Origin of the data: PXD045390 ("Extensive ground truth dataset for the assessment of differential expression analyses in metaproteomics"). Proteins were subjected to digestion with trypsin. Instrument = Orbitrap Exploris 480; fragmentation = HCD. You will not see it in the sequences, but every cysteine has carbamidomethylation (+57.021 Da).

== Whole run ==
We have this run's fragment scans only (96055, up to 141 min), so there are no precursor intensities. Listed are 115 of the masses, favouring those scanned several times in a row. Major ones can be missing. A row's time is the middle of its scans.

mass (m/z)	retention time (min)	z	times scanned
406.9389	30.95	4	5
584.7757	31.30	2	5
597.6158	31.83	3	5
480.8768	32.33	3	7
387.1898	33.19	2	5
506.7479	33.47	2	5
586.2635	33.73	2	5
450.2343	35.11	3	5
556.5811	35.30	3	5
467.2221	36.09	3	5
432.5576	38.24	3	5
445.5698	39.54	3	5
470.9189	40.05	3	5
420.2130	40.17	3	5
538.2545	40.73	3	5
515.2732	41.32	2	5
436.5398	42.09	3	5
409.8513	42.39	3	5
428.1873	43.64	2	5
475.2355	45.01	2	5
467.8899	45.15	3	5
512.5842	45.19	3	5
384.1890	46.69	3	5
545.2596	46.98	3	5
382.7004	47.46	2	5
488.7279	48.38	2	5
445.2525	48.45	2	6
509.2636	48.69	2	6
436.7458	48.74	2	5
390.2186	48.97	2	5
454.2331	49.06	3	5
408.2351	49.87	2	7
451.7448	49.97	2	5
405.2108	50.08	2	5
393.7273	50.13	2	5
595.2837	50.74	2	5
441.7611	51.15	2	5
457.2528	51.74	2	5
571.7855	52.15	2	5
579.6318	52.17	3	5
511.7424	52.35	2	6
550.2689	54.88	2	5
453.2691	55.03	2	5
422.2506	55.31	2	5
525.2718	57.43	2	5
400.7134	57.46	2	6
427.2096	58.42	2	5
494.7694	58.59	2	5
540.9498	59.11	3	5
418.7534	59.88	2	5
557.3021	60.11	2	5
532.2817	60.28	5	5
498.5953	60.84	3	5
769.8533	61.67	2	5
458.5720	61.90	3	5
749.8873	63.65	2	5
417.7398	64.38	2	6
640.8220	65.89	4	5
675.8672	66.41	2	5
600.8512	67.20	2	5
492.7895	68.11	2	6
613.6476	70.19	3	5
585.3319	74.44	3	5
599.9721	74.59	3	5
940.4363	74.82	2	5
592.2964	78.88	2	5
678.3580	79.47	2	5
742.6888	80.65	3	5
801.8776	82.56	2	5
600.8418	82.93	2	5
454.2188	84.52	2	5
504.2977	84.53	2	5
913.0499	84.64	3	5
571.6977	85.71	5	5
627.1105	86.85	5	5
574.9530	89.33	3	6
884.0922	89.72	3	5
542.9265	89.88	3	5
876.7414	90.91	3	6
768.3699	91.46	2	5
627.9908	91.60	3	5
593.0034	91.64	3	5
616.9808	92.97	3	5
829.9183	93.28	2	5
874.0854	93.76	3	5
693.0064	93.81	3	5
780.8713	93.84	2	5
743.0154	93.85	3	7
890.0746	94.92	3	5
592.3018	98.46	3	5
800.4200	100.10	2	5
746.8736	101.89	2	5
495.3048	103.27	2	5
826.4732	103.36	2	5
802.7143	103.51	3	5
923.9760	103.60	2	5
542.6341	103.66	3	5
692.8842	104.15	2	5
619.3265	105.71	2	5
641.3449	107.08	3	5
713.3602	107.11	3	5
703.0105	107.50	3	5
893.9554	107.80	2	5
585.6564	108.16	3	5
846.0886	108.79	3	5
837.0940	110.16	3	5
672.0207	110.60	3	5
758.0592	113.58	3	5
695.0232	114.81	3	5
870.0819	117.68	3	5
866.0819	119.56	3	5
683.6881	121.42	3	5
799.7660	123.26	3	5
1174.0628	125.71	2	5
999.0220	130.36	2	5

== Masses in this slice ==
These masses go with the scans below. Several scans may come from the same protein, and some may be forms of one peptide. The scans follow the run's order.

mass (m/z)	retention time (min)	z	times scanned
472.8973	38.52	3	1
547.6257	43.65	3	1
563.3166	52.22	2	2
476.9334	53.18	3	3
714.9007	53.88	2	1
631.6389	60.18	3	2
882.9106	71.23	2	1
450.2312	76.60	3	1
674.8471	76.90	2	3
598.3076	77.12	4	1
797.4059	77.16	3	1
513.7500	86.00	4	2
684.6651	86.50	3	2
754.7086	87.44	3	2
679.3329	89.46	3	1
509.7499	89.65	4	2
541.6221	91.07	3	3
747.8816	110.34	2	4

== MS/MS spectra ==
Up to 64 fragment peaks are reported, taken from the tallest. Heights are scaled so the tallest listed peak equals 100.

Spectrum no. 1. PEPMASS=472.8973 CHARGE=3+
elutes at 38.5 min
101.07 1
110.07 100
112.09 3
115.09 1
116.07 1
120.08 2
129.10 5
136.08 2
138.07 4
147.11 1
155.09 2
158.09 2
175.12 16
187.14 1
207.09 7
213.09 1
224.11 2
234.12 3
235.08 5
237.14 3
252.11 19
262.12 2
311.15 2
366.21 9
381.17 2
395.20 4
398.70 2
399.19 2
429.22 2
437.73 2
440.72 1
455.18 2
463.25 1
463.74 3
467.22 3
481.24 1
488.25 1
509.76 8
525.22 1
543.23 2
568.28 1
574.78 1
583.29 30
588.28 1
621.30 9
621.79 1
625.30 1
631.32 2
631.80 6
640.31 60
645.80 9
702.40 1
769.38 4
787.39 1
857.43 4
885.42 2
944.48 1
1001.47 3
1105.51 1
Plausible peptides: {"HNFGSPRPEGYR": 0.99}
Assigned peaks:
  110.07 imm. H
  112.09 imm. R-NH3
  120.08 imm. F
  136.08 imm. Y
  158.09 y1-NH3
  175.12 y1
  224.11 a2
  234.12 NF-CO internal
  235.08 b2-NH3
  252.11 b2
  262.12 NF internal
  311.15 y5 2+
  381.17 b3-H2O
  395.20 y3
  398.70 b7 2+
  429.22 y7-NH3 2+
  437.73 y7 2+
  467.22 precursor-NH3 3+
  481.24 y8 2+
  509.76 y9 2+
  525.22 b5-H2O
  543.23 b5
  574.78 y10-NH3 2+
  583.29 y10 2+
  621.30 y5
  621.79 b11 2+
  631.80 y11-NH3 2+
  640.31 y11 2+
  857.43 y7-NH3
  1001.47 y9-NH3

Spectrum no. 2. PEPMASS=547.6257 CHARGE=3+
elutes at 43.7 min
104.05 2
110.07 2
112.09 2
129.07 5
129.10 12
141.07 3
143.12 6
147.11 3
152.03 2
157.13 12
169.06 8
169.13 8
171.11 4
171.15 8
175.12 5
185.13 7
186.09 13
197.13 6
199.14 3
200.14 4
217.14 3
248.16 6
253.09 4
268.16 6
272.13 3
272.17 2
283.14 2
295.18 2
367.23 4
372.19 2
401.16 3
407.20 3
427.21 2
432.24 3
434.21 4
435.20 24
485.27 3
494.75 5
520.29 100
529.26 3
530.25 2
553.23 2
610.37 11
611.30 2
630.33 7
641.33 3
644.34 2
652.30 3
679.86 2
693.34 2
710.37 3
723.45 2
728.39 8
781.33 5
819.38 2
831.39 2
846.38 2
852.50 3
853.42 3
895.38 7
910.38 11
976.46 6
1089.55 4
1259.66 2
Plausible peptides: {"GQPVAVIGQEKGNDTK": 0.90}
Assigned peaks:
  129.10 y1-H2O
  147.11 y1
  169.06 b2-NH3
  186.09 b2
  248.16 y2
  283.14 b3
  630.33 y12 2+
  679.86 y13 2+
  728.39 y14 2+
  976.46 y9
  1089.55 y10
  1259.66 y12

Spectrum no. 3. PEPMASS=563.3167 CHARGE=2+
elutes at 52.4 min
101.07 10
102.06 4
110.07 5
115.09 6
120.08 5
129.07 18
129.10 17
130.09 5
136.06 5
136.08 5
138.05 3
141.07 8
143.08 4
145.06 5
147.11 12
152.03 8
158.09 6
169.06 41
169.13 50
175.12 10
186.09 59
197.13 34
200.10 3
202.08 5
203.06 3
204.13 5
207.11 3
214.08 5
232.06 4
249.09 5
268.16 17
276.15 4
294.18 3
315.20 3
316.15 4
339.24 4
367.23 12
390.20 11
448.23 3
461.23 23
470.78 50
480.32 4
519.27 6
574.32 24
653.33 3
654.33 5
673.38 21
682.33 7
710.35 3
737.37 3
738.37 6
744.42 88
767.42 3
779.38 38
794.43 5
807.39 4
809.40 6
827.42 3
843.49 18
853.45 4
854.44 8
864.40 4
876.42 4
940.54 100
Relative to scan 2, the neutral mass is about 515.24 Da lighter. Shared peaks include that scan's b2 and y1. Shifted by that mass, divided by the ion's charge: scan 2's y9 to 461.23 (y4 here), y10 to 574.32 (y5 here), y12 to 744.42 (y7 here), y14 2+ to 470.78 (y9 2+ here).
Plausible peptides: {"GQPVAVIGQEK": 0.99}
Assigned peaks:
  101.07 imm. Q
  102.06 imm. E
  129.10 y1-H2O
  130.09 y1-NH3
  147.11 y1
  158.09 a2
  169.06 b2-NH3
  169.13 PV-CO internal
  186.09 b2
  197.13 PV internal
  268.16 PVA internal
  276.15 y2
  367.23 PVAV internal
  461.23 y4
  470.78 y9 2+
  480.32 PVAVI internal
  574.32 y5
  673.38 y6
  744.42 y7
  843.49 y8
  940.54 y9

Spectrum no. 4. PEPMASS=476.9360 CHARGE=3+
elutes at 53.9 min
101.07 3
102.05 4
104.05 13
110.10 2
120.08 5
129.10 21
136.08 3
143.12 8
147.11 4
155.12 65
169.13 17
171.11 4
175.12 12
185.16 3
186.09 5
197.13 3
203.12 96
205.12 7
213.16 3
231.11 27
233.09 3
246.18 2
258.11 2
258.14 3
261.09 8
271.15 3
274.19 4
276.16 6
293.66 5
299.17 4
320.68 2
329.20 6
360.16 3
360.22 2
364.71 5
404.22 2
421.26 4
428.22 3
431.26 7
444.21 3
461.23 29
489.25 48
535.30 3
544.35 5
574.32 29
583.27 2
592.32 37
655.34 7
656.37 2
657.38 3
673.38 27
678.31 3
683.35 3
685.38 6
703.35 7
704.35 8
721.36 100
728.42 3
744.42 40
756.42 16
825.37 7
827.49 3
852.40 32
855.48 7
Relative to scan 3, this peptide measures about 303.17 Da heavier. Recurring here: that scan's y1, y2, y4, y5, y6 and y7. Moved by the same mass: that scan's b2 to 489.25 (b4 here).
Plausible peptides: {"FRGQPVAVIGQEK": 0.99}
Assigned peaks:
  101.07 imm. Q
  102.05 imm. E
  120.08 imm. F
  129.10 y1-H2O
  147.11 y1
  258.14 y2-H2O
  276.16 y2
  293.66 b5 2+
  299.17 IGQ internal
  404.22 y3
  444.21 y4-NH3
  461.23 y4
  489.25 b4
  574.32 y5
  656.37 y6-NH3
  657.38 a6
  673.38 y6
  685.38 b6
  744.42 y7
  756.42 b7
  827.49 a8
  855.48 b8
Further peaks fit a co-eluting peptide: VMEGNFVR/2 at m/z 476.24, with y1 175.12, b2 231.11, y2 274.19, b3 360.16, y3 421.26, y4 535.30, y5 592.32, y6 721.36, y7 852.40

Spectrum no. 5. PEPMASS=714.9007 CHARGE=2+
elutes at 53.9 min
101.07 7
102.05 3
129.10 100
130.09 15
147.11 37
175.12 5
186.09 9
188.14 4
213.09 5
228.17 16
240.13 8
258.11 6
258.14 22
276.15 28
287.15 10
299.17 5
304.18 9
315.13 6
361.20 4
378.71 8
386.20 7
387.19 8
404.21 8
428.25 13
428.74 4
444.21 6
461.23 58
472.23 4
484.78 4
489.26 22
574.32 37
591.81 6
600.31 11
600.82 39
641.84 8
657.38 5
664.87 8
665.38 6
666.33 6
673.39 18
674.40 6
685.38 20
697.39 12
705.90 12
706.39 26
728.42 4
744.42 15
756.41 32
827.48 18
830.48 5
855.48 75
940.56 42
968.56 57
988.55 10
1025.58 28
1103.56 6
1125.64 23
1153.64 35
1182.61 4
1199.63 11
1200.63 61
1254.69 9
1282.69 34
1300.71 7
The same neutral mass as scan 4, in a different charge state and at about the same time. Shared peaks include that scan's b8, y1, y2, y3, y4, y5, y6 and y7.
Plausible peptides: {"FRGQPVAVIGQEK": 0.99}
Assigned peaks:
  101.07 imm. Q
  102.05 imm. E
  129.10 y1-H2O
  130.09 y1-NH3
  147.11 y1
  186.09 GQ internal
  258.11 QE internal
  258.14 y2-H2O
  276.15 y2
  287.15 b2-NH3
  299.17 IGQ internal
  304.18 b2
  315.13 GQE internal
  361.20 b3
  378.71 b7 2+
  386.20 y3-H2O
  387.19 y3-NH3
  404.21 y3
  428.25 b8 2+
  444.21 y4-NH3
  461.23 y4
  472.23 b4-NH3
  484.78 b9 2+
  489.26 b4
  574.32 y5
  657.38 a6
  673.39 y6
  685.38 b6
  705.90 precursor-H2O 2+
  706.39 precursor-NH3 2+
  728.42 a7
  744.42 y7
  756.41 b7
  827.48 a8
  855.48 b8
  968.56 b9
  1025.58 b10
  1153.64 b11
  1254.69 a12
  1282.69 b12

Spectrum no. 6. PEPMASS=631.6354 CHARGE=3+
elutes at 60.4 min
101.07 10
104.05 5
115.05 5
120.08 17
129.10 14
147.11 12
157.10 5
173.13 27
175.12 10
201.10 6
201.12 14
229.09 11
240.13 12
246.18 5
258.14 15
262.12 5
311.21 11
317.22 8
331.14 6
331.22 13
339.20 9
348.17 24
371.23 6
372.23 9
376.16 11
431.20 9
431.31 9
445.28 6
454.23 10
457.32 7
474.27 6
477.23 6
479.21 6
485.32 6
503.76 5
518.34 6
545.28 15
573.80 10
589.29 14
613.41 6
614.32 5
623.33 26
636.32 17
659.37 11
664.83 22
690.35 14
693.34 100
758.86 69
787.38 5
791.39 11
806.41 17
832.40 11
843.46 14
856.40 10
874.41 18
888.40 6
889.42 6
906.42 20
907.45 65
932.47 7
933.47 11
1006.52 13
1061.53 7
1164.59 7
Plausible peptides: {"KLATEDESIDTTDEIGR": 0.90}
Assigned peaks:
  175.12 y1
  474.27 y4
  589.29 y5
  690.35 y6
  787.38 b7
  791.39 y7
  856.40 b8-H2O
  874.41 b8
  888.40 y8-H2O
  906.42 y8
Further peaks fit a co-eluting peptide: VGTVTM[Oxidation]DVAGAVK/2 at m/z 632.34, with y1 147.11, b2 157.10, y2 246.18, b3 258.14, y3 317.22, y5 445.28, y7 659.37, y8 806.41, y9 907.45, y10 1006.52, y12 1164.59

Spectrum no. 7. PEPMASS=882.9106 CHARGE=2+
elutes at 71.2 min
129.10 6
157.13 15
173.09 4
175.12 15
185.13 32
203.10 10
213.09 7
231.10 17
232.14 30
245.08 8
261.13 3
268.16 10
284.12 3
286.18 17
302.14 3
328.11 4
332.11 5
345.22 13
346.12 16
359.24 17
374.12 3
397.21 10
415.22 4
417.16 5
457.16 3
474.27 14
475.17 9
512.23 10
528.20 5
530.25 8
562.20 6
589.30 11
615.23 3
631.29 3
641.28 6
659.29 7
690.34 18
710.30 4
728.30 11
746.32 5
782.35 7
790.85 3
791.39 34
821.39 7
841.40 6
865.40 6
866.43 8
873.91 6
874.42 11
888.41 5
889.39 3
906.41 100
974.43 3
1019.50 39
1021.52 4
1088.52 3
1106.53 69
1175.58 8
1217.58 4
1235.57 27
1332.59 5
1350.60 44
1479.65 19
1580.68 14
Relative to scan 6, this peptide measures about 128.08 Da lighter. The peaks in common include scan 6's y1, y4, y5, y6, y7 and y8. Moved by the same mass: that scan's b7 to 659.29 (b6 here), b8 to 746.32 (b7 here).
Plausible peptides: {"LATEDESIDTTDEIGR": 0.99}
Assigned peaks:
  157.13 a2
  173.09 AT internal
  175.12 y1
  185.13 b2
  203.10 TT internal
  213.09 TE-H2O internal
  231.10 TE internal
  232.14 y2
  245.08 ED internal
  268.16 b3-H2O
  284.12 ATE-H2O internal
  286.18 b3
  302.14 ATE internal
  328.11 TED-H2O internal
  332.11 DES internal
  345.22 y3
  346.12 TED internal
  374.12 EDE internal
  397.21 b4-H2O
  415.22 b4
  417.16 ATED internal
  474.27 y4
  475.17 TEDE internal
  512.23 b5-H2O
  530.25 b5
  589.30 y5
  631.29 a6
  641.28 b6-H2O
  659.29 b6
  690.34 y6
  728.30 b7-H2O
  746.32 b7
  790.85 y14 2+
  791.39 y7
  841.40 b8-H2O
  888.41 y8-H2O
  889.39 y8-NH3
  906.41 y8
  974.43 b9
  1019.50 y9
  1088.52 y10-H2O
  1106.53 y10
  1235.57 y11
  1332.59 y12-H2O
  1350.60 y12
  1479.65 y13
  1580.68 y14

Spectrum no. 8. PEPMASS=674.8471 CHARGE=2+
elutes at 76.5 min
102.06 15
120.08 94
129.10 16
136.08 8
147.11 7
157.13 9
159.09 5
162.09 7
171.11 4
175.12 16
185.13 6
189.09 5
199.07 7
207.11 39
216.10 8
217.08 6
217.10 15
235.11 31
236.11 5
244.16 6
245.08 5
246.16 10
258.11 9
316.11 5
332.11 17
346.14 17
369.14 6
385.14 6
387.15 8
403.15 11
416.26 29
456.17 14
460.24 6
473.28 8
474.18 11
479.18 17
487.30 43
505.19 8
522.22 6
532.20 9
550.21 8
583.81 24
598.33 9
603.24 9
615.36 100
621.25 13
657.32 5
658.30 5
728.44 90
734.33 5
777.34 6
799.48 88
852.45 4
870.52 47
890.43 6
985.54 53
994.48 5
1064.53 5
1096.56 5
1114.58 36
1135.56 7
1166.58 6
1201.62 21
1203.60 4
Plausible peptides: {"FSEDAAIQAGLAR": 0.99}
Assigned peaks:
  102.06 imm. E
  120.08 imm. F
  157.13 AI-CO internal
  171.11 GL internal
  175.12 y1
  185.13 AI internal
  207.11 a2
  217.10 b2-H2O
  235.11 b2
  236.11 b2 M+1
  245.08 ED internal
  246.16 y2
  258.11 DAA internal
  316.11 EDA internal
  332.11 SED internal
  346.14 b3-H2O
  387.15 EDAA internal
  403.15 SEDA internal
  416.26 y4
  479.18 b4
  487.30 y5
  522.22 a5
  532.20 b5-H2O
  550.21 b5
  598.33 y6-NH3
  603.24 b6-H2O
  615.36 y6
  621.25 b6
  728.44 y7
  734.33 b7
  799.48 y8
  870.52 y9
  985.54 y10
  1114.58 y11
  1201.62 y12

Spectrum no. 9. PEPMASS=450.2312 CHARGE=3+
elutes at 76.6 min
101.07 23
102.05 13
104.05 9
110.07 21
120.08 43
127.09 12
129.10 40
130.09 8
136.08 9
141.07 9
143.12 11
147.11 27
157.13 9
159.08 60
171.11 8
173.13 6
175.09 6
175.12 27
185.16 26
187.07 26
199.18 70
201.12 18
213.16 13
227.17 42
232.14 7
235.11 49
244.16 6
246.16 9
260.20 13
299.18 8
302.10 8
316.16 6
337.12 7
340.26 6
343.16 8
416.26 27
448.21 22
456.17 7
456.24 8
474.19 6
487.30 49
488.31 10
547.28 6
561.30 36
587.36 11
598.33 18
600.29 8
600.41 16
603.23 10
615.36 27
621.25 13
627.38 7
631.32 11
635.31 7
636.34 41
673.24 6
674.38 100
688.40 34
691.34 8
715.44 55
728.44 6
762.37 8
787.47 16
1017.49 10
Same neutral mass as scan 8, at another charge and at about the same time. Recurring here: that scan's b2, b6, y1, y2, y4, y5, y6 and y7.
Plausible peptides: {"FSEDAAIQAGLAR": 0.99}
Assigned peaks:
  101.07 imm. Q
  102.05 imm. E
  120.08 imm. F
  175.12 y1
  235.11 b2
  246.16 y2
  416.26 y4
  487.30 y5
  598.33 y6-NH3
  603.23 b6-H2O
  615.36 y6
  621.25 b6
  728.44 y7

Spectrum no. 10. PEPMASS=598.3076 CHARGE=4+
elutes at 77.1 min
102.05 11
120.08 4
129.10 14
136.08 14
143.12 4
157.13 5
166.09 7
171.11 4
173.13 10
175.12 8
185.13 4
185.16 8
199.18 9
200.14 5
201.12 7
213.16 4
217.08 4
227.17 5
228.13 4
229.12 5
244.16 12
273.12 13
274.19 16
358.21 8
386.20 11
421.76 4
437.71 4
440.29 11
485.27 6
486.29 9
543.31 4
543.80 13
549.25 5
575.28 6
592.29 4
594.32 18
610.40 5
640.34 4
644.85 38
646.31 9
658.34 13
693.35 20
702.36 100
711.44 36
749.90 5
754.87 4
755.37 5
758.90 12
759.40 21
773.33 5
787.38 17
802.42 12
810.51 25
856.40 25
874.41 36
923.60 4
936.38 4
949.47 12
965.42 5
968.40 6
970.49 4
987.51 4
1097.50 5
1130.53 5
Relative to scan 6, the neutral mass is about 497.32 Da heavier. Recurring here: that scan's b7, b8 and y1.
Plausible peptides: {"KLATEDESIDTTDEIGRLEVR": 0.99}
Assigned peaks:
  102.05 imm. E
  143.12 IG-CO internal
  157.13 LA-CO internal
  171.11 IG internal
  173.13 SI-CO internal
  175.12 y1
  185.13 LA internal
  201.12 SI internal
  217.08 ES internal
  229.12 ID internal
  274.19 y2
  386.20 y3-NH3
  421.76 y7 2+
  437.71 b8 2+
  486.29 y8 2+
  543.31 b5
  543.80 y9 2+
  594.32 y10 2+
  640.34 b6-H2O
  644.85 y11 2+
  658.34 b6
  693.35 y12-H2O 2+
  702.36 y12 2+
  749.90 y13-H2O 2+
  758.90 y13 2+
  787.38 b7
  802.42 y14 2+
  856.40 b8-H2O
  874.41 b8
  987.51 b9
Further peaks fit a co-eluting peptide: NLCEQGAYVLAGNADAK/3 at m/z 598.62, with b2 228.13, y6 575.28, y7 646.31, y8 759.40, b7 773.33, b8 936.38

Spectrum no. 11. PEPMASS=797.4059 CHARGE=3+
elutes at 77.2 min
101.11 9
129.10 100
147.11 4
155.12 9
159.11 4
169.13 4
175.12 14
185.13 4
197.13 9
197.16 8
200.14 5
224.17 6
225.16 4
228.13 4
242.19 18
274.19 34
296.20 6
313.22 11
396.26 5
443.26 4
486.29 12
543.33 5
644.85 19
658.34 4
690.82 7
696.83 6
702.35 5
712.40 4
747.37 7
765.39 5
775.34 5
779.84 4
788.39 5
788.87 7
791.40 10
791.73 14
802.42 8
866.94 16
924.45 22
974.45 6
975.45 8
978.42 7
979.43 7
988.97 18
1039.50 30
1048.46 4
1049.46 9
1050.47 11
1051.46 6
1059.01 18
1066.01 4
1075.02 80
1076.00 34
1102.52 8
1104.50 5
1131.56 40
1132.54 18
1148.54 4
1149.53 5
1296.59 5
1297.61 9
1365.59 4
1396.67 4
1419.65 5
Same neutral mass as scan 10, in a different charge state and at about the same time. Recurring here: that scan's b6, y1, y2, y8 2+, y11 2+, y12 2+ and y14 2+.
Plausible peptides: {"KLATEDESIDTTDEIGRLEVR": 0.99}
Assigned peaks:
  101.11 a1
  175.12 y1
  185.13 LA internal
  224.17 b2-H2O
  225.16 b2-NH3
  242.19 b2
  274.19 y2
  296.20 b3-NH3
  313.22 b3
  396.26 b4-H2O
  486.29 y8 2+
  644.85 y11 2+
  658.34 b6
  702.35 y12 2+
  791.40 precursor-H2O 3+
  791.73 precursor-NH3 3+
  802.42 y14 2+
  866.94 y15 2+
  924.45 y16 2+
  988.97 y17 2+
  1039.50 y18 2+
  1059.01 b19 2+
  1066.01 y19-H2O 2+
  1075.02 y19 2+
  1102.52 b10
  1131.56 y20 2+
  1419.65 b13

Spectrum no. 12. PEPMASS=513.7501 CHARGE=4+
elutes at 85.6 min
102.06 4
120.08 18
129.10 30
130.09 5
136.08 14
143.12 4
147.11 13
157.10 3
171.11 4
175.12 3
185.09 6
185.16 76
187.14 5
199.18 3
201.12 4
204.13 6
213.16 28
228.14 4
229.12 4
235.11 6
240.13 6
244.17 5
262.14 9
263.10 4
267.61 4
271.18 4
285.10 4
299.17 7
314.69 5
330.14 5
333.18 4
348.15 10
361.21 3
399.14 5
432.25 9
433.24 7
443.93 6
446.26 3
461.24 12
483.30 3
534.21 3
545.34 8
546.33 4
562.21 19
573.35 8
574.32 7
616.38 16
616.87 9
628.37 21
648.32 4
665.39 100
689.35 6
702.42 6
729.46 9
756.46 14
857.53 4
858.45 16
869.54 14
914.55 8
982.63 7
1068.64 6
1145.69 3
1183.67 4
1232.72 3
Plausible peptides: {"M[Oxidation]HNYLDFEKPISDLEGK": 0.99}
Assigned peaks:
  102.06 imm. E
  120.08 imm. F
  129.10 y1-H2O
  130.09 y1-NH3
  136.08 imm. Y
  147.11 y1
  204.13 y2
  285.10 b2
  399.14 b3
  446.26 y4
  534.21 a4
  562.21 b4
  648.32 y6
  689.35 y12 2+
  858.45 y8
Further peaks fit a co-eluting peptide: IVPSYLLKPVAVDK/3 at m/z 514.65, with b2 213.16, y2 262.14, y3 361.21, y6 628.37, y7 756.46, y8 869.54, y9 982.63, y10 1145.69, y11 1232.72

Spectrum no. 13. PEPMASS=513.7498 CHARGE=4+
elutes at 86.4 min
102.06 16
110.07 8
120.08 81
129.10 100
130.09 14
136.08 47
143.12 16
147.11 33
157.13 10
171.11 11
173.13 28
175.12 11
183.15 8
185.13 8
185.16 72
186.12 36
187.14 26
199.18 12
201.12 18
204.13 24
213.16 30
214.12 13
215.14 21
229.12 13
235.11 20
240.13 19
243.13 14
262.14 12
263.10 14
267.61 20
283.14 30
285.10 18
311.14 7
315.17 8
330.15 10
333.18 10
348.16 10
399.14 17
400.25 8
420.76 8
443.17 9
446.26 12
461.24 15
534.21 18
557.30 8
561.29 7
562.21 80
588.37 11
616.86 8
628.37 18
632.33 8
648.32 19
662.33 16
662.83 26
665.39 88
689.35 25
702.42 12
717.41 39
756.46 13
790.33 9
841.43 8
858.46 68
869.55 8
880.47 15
The same precursor as scan 12. Shared peaks include that scan's b3, b4, y1, y2, y4, y6, y8 and y12 2+.
Plausible peptides: {"M[Oxidation]HNYLDFEKPISDLEGK": 0.99}
Assigned peaks:
  102.06 imm. E
  110.07 imm. H
  120.08 imm. F
  129.10 y1-H2O
  130.09 y1-NH3
  136.08 imm. Y
  147.11 y1
  186.12 y2-H2O
  204.13 y2
  285.10 b2
  315.17 y3-H2O
  333.18 y3
  399.14 b3
  446.26 y4
  534.21 a4
  561.29 y5
  562.21 b4
  648.32 y6
  689.35 y12 2+
  841.43 y8-NH3
  858.46 y8

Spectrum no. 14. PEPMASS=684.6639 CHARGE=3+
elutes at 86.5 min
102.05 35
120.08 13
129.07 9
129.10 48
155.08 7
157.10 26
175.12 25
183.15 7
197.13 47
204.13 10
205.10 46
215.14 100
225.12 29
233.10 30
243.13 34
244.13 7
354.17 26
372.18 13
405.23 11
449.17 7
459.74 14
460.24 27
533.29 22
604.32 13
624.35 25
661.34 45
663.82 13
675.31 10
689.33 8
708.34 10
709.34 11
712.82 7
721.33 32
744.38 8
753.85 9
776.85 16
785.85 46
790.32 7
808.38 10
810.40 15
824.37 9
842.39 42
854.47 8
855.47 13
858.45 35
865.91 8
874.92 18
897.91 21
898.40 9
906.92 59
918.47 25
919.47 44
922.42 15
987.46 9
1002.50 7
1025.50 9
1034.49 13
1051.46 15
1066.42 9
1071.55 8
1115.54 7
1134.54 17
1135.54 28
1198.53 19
Plausible peptides: {"M[Oxidation]HNYLDFEKPISDLEGK": 0.90}
Assigned peaks:
  102.05 imm. E
  120.08 imm. F
  129.10 y1-H2O
  204.13 y2
  744.38 y7-NH3
  790.32 b6
  858.45 y8
  1066.42 b8
Further peaks fit a co-eluting peptide: EIELEDKFENM[Oxidation]GAQMVR/3 at m/z 685.66, with y1 175.12, b2 243.13, b3 372.18, y3 405.23, y4 533.29, y5 604.32, y6 661.34, y7 808.38, y8 922.42, y9 1051.46, y10 1198.53

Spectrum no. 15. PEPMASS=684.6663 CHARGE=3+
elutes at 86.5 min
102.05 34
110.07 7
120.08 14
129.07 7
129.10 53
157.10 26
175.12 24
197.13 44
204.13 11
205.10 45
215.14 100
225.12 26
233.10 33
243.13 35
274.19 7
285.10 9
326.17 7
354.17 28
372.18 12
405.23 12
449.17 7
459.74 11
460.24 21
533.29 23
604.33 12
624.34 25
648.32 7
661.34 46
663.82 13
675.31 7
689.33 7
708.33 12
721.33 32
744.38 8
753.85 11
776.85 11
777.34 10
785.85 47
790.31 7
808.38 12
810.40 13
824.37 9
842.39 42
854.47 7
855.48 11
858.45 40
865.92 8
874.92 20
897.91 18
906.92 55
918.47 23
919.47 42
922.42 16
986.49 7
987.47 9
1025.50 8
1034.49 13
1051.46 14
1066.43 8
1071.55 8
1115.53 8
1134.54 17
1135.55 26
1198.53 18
Same neutral mass as scan 12, in a different charge state. The peaks in common include scan 12's b2, y2, y6 and y8.
Plausible peptides: {"M[Oxidation]HNYLDFEKPISDLEGK": 0.90}
Assigned peaks:
  102.05 imm. E
  110.07 imm. H
  120.08 imm. F
  129.10 y1-H2O
  204.13 y2
  285.10 b2
  648.32 y6
  744.38 y7-NH3
  790.31 b6
  858.45 y8
  1066.43 b8
Further peaks fit a co-eluting peptide: EIELEDKFENM[Oxidation]GAQMVR/3 at m/z 685.66, with y1 175.12, b2 243.13, y2 274.19, b3 372.18, y3 405.23, y4 533.29, y6 661.34, y7 808.38, y8 922.42, y9 1051.46, y10 1198.53

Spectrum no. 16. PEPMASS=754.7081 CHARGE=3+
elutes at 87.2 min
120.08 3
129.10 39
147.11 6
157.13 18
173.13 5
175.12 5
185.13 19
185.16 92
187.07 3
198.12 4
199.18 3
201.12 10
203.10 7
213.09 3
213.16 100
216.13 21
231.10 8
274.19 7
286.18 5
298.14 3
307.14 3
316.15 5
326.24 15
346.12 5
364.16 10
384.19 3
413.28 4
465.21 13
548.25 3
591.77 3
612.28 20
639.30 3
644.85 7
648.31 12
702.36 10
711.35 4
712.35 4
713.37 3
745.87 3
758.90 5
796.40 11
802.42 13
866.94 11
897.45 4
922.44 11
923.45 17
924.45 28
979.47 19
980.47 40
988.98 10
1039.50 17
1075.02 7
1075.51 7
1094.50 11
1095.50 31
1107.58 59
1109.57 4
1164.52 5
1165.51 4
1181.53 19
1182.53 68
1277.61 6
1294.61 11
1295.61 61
Against scan 11, the neutral mass is about 128.09 Da lighter. The peaks in common include scan 11's y11 2+, y12 2+, y14 2+, y15 2+, y16 2+, y17 2+, y18 2+ and y19 2+. Moved by the same mass: scan 11's b3 to 185.13 (b2 here).
Plausible peptides: {"LATEDESIDTTDEIGRLEVR": 0.99}
Assigned peaks:
  157.13 a2
  175.12 y1
  185.13 b2
  274.19 y2
  286.18 b3
  298.14 SID-H2O internal
  316.15 SID internal
  346.12 TED internal
  644.85 y11 2+
  702.36 y12 2+
  758.90 y13 2+
  802.42 y14 2+
  866.94 y15 2+
  924.45 y16 2+
  980.47 y17-NH3 2+
  988.98 y17 2+
  1039.50 y18 2+
  1075.02 y19 2+
Further peaks fit a co-eluting peptide: VILSDGPNVFTGCK/2 at m/z 753.88, with y1 147.11, b2 213.16, y2 307.14, b3 326.24, y3 364.16, b4 413.28, y4 465.21, y5 612.28, y6 711.35, y8 922.44, y9 979.47, y10 1094.50, y11 1181.53, y12 1294.61

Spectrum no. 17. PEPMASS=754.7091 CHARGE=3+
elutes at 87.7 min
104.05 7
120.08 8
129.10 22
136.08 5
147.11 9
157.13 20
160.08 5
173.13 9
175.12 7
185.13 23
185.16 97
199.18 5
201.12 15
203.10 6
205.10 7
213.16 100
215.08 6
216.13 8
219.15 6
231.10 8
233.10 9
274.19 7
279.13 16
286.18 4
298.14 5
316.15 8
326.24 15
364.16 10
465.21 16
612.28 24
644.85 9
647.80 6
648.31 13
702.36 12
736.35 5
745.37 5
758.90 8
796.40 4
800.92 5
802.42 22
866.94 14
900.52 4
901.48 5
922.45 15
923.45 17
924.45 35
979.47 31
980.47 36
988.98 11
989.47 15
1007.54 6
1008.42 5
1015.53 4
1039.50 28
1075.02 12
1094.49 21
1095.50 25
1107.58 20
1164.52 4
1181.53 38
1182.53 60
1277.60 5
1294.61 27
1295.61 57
The same precursor as scan 16 and at about the same time. Shared peaks include scan 16's y12 2+, y13 2+, y14 2+, y15 2+, y16 2+, y17 2+, y18 2+ and y19 2+.
Plausible peptides: {"LATEDESIDTTDEIGRLEVR": 0.99}
Assigned peaks:
  157.13 a2
  175.12 y1
  185.13 b2
  274.19 y2
  286.18 b3
  298.14 SID-H2O internal
  316.15 SID internal
  644.85 y11 2+
  702.36 y12 2+
  758.90 y13 2+
  802.42 y14 2+
  866.94 y15 2+
  924.45 y16 2+
  980.47 y17-NH3 2+
  988.98 y17 2+
  989.47 y17 2+ M+1
  1039.50 y18 2+
  1075.02 y19 2+
Further peaks fit a co-eluting peptide: VILSDGPNVFTGCK/2 at m/z 753.88, with y1 147.11, b2 213.16, b3 326.24, y3 364.16, y4 465.21, y5 612.28, y8 922.45, y9 979.47, y10 1094.49, y11 1181.53, y12 1294.61

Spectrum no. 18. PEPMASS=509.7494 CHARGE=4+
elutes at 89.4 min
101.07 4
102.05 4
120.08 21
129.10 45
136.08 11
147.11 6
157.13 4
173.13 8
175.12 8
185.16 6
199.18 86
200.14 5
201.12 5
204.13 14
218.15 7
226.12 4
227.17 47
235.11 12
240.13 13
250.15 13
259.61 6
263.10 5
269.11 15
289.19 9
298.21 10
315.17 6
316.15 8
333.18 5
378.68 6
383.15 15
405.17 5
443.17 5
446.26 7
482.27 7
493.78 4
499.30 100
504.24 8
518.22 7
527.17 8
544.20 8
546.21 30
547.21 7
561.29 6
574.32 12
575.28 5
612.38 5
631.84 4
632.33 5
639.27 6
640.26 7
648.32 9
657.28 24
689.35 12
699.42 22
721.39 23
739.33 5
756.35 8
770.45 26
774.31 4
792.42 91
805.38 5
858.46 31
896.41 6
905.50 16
Compared with scan 13, this peptide measures about 16.00 Da lighter. The peaks in common include that scan's y1, y2, y3, y4, y5, y6, y8 and y12 2+. Moved by the same mass: that scan's b2 to 269.11, b3 to 383.15, b4 to 546.21.
Plausible peptides: {"MHNYLDFEKPISDLEGK": 0.99}
Assigned peaks:
  102.05 imm. E
  120.08 imm. F
  129.10 y1-H2O
  136.08 imm. Y
  147.11 y1
  204.13 y2
  269.11 b2
  315.17 y3-H2O
  316.15 y3-NH3
  333.18 y3
  383.15 b3
  446.26 y4
  493.78 y9 2+
  518.22 a4
  546.21 b4
  561.29 y5
  631.84 y11 2+
  632.33 y11 2+ M+1
  648.32 y6
  689.35 y12 2+
  858.46 y8
Further peaks fit a co-eluting peptide: QNDADLVASIPQVR/3 at m/z 509.27, with y1 175.12, y4 499.30, b5 544.20, y5 612.38, b6 657.28, y6 699.42, b7 756.35, y7 770.45

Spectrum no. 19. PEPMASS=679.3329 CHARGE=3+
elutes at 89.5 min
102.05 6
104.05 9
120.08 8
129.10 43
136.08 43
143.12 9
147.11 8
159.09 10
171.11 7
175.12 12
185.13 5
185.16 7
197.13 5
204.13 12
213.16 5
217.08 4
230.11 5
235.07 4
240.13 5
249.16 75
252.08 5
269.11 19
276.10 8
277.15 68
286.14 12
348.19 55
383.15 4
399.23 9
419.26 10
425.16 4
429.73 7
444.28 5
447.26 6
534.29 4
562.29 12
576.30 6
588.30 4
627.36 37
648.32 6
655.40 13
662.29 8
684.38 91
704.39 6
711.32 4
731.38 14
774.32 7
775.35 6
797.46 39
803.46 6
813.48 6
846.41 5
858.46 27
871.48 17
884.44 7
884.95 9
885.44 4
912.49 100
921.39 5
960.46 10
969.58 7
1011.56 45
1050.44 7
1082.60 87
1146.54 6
Same neutral mass as scan 18, in a different charge state and at about the same time. The peaks in common include scan 18's b2, b3, y1, y2, y6 and y8.
Plausible peptides: {"MHNYLDFEKPISDLEGK": 0.99}
Assigned peaks:
  102.05 imm. E
  104.05 imm. M
  120.08 imm. F
  129.10 y1-H2O
  136.08 imm. Y
  147.11 y1
  204.13 y2
  269.11 b2
  383.15 b3
  429.73 y8 2+
  648.32 y6
  774.32 b6
  858.46 y8
  884.44 y15 2+
  884.95 y15 2+ M+1
  921.39 b7
  1050.44 b8
Further peaks fit a co-eluting peptide: YLAVDLGPQNIR/2 at m/z 679.88, with y1 175.12, b2 277.15, b3 348.19, b4 447.26, b5 562.29, y5 627.36, y6 684.38, y7 797.46, y8 912.49, y9 1011.56, y10 1082.60

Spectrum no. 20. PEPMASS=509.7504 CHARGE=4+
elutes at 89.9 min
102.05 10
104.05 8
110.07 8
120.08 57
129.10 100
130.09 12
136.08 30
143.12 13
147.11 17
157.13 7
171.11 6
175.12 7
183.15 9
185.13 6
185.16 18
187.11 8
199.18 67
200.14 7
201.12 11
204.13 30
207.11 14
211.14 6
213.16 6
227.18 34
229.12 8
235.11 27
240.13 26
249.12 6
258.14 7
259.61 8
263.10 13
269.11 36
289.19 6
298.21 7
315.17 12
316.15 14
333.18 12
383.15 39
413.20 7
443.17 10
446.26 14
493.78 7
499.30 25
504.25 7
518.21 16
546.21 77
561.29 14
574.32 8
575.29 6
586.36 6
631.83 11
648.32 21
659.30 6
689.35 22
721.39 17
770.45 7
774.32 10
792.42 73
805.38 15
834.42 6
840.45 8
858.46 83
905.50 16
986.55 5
The same precursor as scan 18 and at about the same time. The peaks in common include scan 18's y3, y4, y5, y6, y8, y9 2+, y11 2+ and y12 2+.
Plausible peptides: {"MHNYLDFEKPISDLEGK": 0.99}
Assigned peaks:
  102.05 imm. E
  104.05 imm. M
  110.07 imm. H
  120.08 imm. F
  129.10 y1-H2O
  130.09 y1-NH3
  136.08 imm. Y
  147.11 y1
  183.15 PI-CO internal
  187.11 y2-NH3
  201.12 IS internal
  204.13 y2
  211.14 PI internal
  229.12 LD internal
  235.11 DF-CO internal
  240.13 EK-H2O internal
  258.14 EK internal
  263.10 DF internal
  269.11 b2
  315.17 y3-H2O
  316.15 y3-NH3
  333.18 y3
  383.15 b3
  413.20 PISD internal
  446.26 y4
  493.78 y9 2+
  518.21 a4
  546.21 b4
  561.29 y5
  631.83 y11 2+
  648.32 y6
  659.30 b5
  689.35 y12 2+
  774.32 b6
  840.45 y8-H2O
  858.46 y8
  986.55 y9
Further peaks fit a co-eluting peptide: LLAFDAVAKA/2 at m/z 509.80, with b2 227.18, y3 289.19, b3 298.21, y6 574.32, y7 721.39, y8 792.42

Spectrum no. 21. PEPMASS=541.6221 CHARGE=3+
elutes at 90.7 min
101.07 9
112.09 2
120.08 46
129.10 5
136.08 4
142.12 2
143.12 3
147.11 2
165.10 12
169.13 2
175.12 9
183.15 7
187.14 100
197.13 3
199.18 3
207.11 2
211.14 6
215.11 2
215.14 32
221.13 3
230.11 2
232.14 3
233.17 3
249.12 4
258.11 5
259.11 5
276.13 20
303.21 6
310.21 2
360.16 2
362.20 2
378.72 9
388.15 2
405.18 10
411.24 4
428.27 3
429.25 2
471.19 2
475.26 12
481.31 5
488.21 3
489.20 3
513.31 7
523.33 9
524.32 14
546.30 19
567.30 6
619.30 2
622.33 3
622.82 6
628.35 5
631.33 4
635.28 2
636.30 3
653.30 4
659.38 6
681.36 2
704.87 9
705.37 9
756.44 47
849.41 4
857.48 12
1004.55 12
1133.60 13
Plausible peptides: {"TLFQEFTPLAGDRK": 0.99}
Assigned peaks:
  101.07 imm. Q
  112.09 imm. R-NH3
  120.08 imm. F
  129.10 y1-H2O
  147.11 y1
  183.15 PL-CO internal
  187.14 a2
  197.13 b2-H2O
  211.14 PL internal
  215.14 b2
  221.13 FT-CO internal
  230.11 QE-CO internal
  249.12 FT internal
  258.11 QE internal
  276.13 FQ internal
  303.21 y2
  362.20 b3
  378.72 y7 2+
  405.18 FQE internal
  429.25 y8 2+
  475.26 y4
  546.30 y5
  567.30 y10 2+
  619.30 b5
  622.33 y11-H2O 2+
  622.82 y11-NH3 2+
  631.33 y11 2+
  659.38 y6
  704.87 y12 2+
  705.37 y12 2+ M+1
  756.44 y7
  849.41 b7-H2O
  857.48 y8
  1004.55 y9
  1133.60 y10

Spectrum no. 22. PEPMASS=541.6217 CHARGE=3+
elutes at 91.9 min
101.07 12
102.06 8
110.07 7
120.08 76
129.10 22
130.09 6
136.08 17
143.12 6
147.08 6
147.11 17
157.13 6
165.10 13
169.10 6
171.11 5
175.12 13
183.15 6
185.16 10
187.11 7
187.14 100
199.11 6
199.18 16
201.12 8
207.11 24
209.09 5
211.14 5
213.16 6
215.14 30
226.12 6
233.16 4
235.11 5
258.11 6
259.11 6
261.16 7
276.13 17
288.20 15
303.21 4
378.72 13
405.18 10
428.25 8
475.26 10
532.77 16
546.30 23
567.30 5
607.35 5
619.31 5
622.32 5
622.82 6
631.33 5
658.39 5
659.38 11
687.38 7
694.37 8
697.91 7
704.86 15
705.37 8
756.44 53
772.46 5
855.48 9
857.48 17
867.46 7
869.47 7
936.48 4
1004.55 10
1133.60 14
The same precursor as scan 21. The peaks in common include that scan's y7, y7 2+, y8, y9, y10, y10 2+, y11 2+ and y12 2+.
Plausible peptides: {"TLFQEFTPLAGDRK": 0.99}
Assigned peaks:
  101.07 imm. Q
  102.06 imm. E
  120.08 imm. F
  129.10 y1-H2O
  130.09 y1-NH3
  147.11 y1
  171.11 TP-CO internal
  183.15 PL-CO internal
  187.14 a2
  199.11 TP internal
  211.14 PL internal
  215.14 b2
  233.16 LF-CO internal
  258.11 QE internal
  261.16 LF internal
  276.13 FQ internal
  303.21 y2
  378.72 y7 2+
  405.18 FQE internal
  475.26 y4
  546.30 y5
  567.30 y10 2+
  619.31 b5
  622.32 y11-H2O 2+
  622.82 y11-NH3 2+
  631.33 y11 2+
  659.38 y6
  704.86 y12 2+
  756.44 y7
  857.48 y8
  1004.55 y9
  1133.60 y10

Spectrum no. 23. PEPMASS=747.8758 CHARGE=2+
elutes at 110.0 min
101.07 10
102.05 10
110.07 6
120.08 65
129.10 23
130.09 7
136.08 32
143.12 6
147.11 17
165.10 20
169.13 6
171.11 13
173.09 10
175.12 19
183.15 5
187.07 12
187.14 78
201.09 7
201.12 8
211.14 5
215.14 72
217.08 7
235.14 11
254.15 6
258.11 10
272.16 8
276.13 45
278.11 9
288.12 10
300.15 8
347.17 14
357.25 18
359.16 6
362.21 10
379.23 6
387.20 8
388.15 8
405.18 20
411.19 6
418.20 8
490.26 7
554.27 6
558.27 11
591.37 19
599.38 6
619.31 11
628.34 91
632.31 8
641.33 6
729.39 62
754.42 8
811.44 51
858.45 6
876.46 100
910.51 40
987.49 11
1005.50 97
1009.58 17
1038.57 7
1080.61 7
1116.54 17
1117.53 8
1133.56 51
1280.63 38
Compared with scan 22, the neutral mass is about 128.11 Da lighter. The peaks in common include scan 22's b2 and b5. Shifted by that mass: scan 22's y7 to 628.34 (y6 here), y9 to 876.46 (y8 here), y10 to 1005.50 (y9 here).
Plausible peptides: {"TLFQEFTPLAGDR": 0.90}
Assigned peaks:
  101.07 imm. Q
  102.05 imm. E
  120.08 imm. F
  175.12 y1
  183.15 PL-CO internal
  187.14 a2
  211.14 PL internal
  215.14 b2
  258.11 QE internal
  276.13 FQ internal
  347.17 y3
  362.21 b3
  405.18 FQE internal
  418.20 y4
  490.26 b4
  558.27 y10-H2O 2+
  619.31 b5
  628.34 y6
  729.39 y7
  858.45 y8-H2O
  876.46 y8
  987.49 y9-H2O
  1005.50 y9
  1116.54 y10-NH3
  1133.56 y10
  1280.63 y11
Further peaks fit a co-eluting peptide: LGTAEVESALVSHNLVSEAAVVGYPHPIK/4 at m/z 747.65, with y1 147.11, b2 171.11, b3 272.16, y3 357.25, y5 591.37, y7 811.44, y8 910.51, y9 1009.58, y10 1080.61

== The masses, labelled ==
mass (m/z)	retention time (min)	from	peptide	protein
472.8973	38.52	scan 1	HNFGSPRPEGYR	accA
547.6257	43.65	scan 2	GQPVAVIGQEKGNDTK	accA
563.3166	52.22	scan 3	GQPVAVIGQEK	accA
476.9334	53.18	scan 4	FRGQPVAVIGQEK	accA
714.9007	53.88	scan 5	FRGQPVAVIGQEK	accA
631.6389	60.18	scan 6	KLATEDESIDTTDEIGR	accA
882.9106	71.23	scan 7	LATEDESIDTTDEIGR	accA
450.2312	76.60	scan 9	FSEDAAIQAGLAR	accA
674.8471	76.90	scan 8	FSEDAAIQAGLAR	accA
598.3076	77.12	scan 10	KLATEDESIDTTDEIGRLEVR	accA
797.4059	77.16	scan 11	KLATEDESIDTTDEIGRLEVR	accA
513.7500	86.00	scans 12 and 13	M[Oxidation]HNYLDFEKPISDLEGK	accA
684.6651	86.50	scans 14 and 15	M[Oxidation]HNYLDFEKPISDLEGK	accA
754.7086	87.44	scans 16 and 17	LATEDESIDTTDEIGRLEVR	accA
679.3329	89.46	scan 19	MHNYLDFEKPISDLEGK	accA
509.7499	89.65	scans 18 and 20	MHNYLDFEKPISDLEGK	accA
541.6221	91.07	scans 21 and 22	TLFQEFTPLAGDRK	accA
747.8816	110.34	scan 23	TLFQEFTPLAGDR	accA

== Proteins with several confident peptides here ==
- Scans 1, 2, 3, 4, 5, 6, 7, 8, 9, 10, 11, 12, 13, 14, 15, 16, 17, 18, 19, 20, 21, 22 and 23: 12 peptides of Acetyl-coenzyme A carboxylase carboxyl transferase subunit alpha (accA, Q1MB43, Rhizobium johnstonii). These scans cover residues 1-17, 23-43, 78-122 and 127-138 of its 317 residues.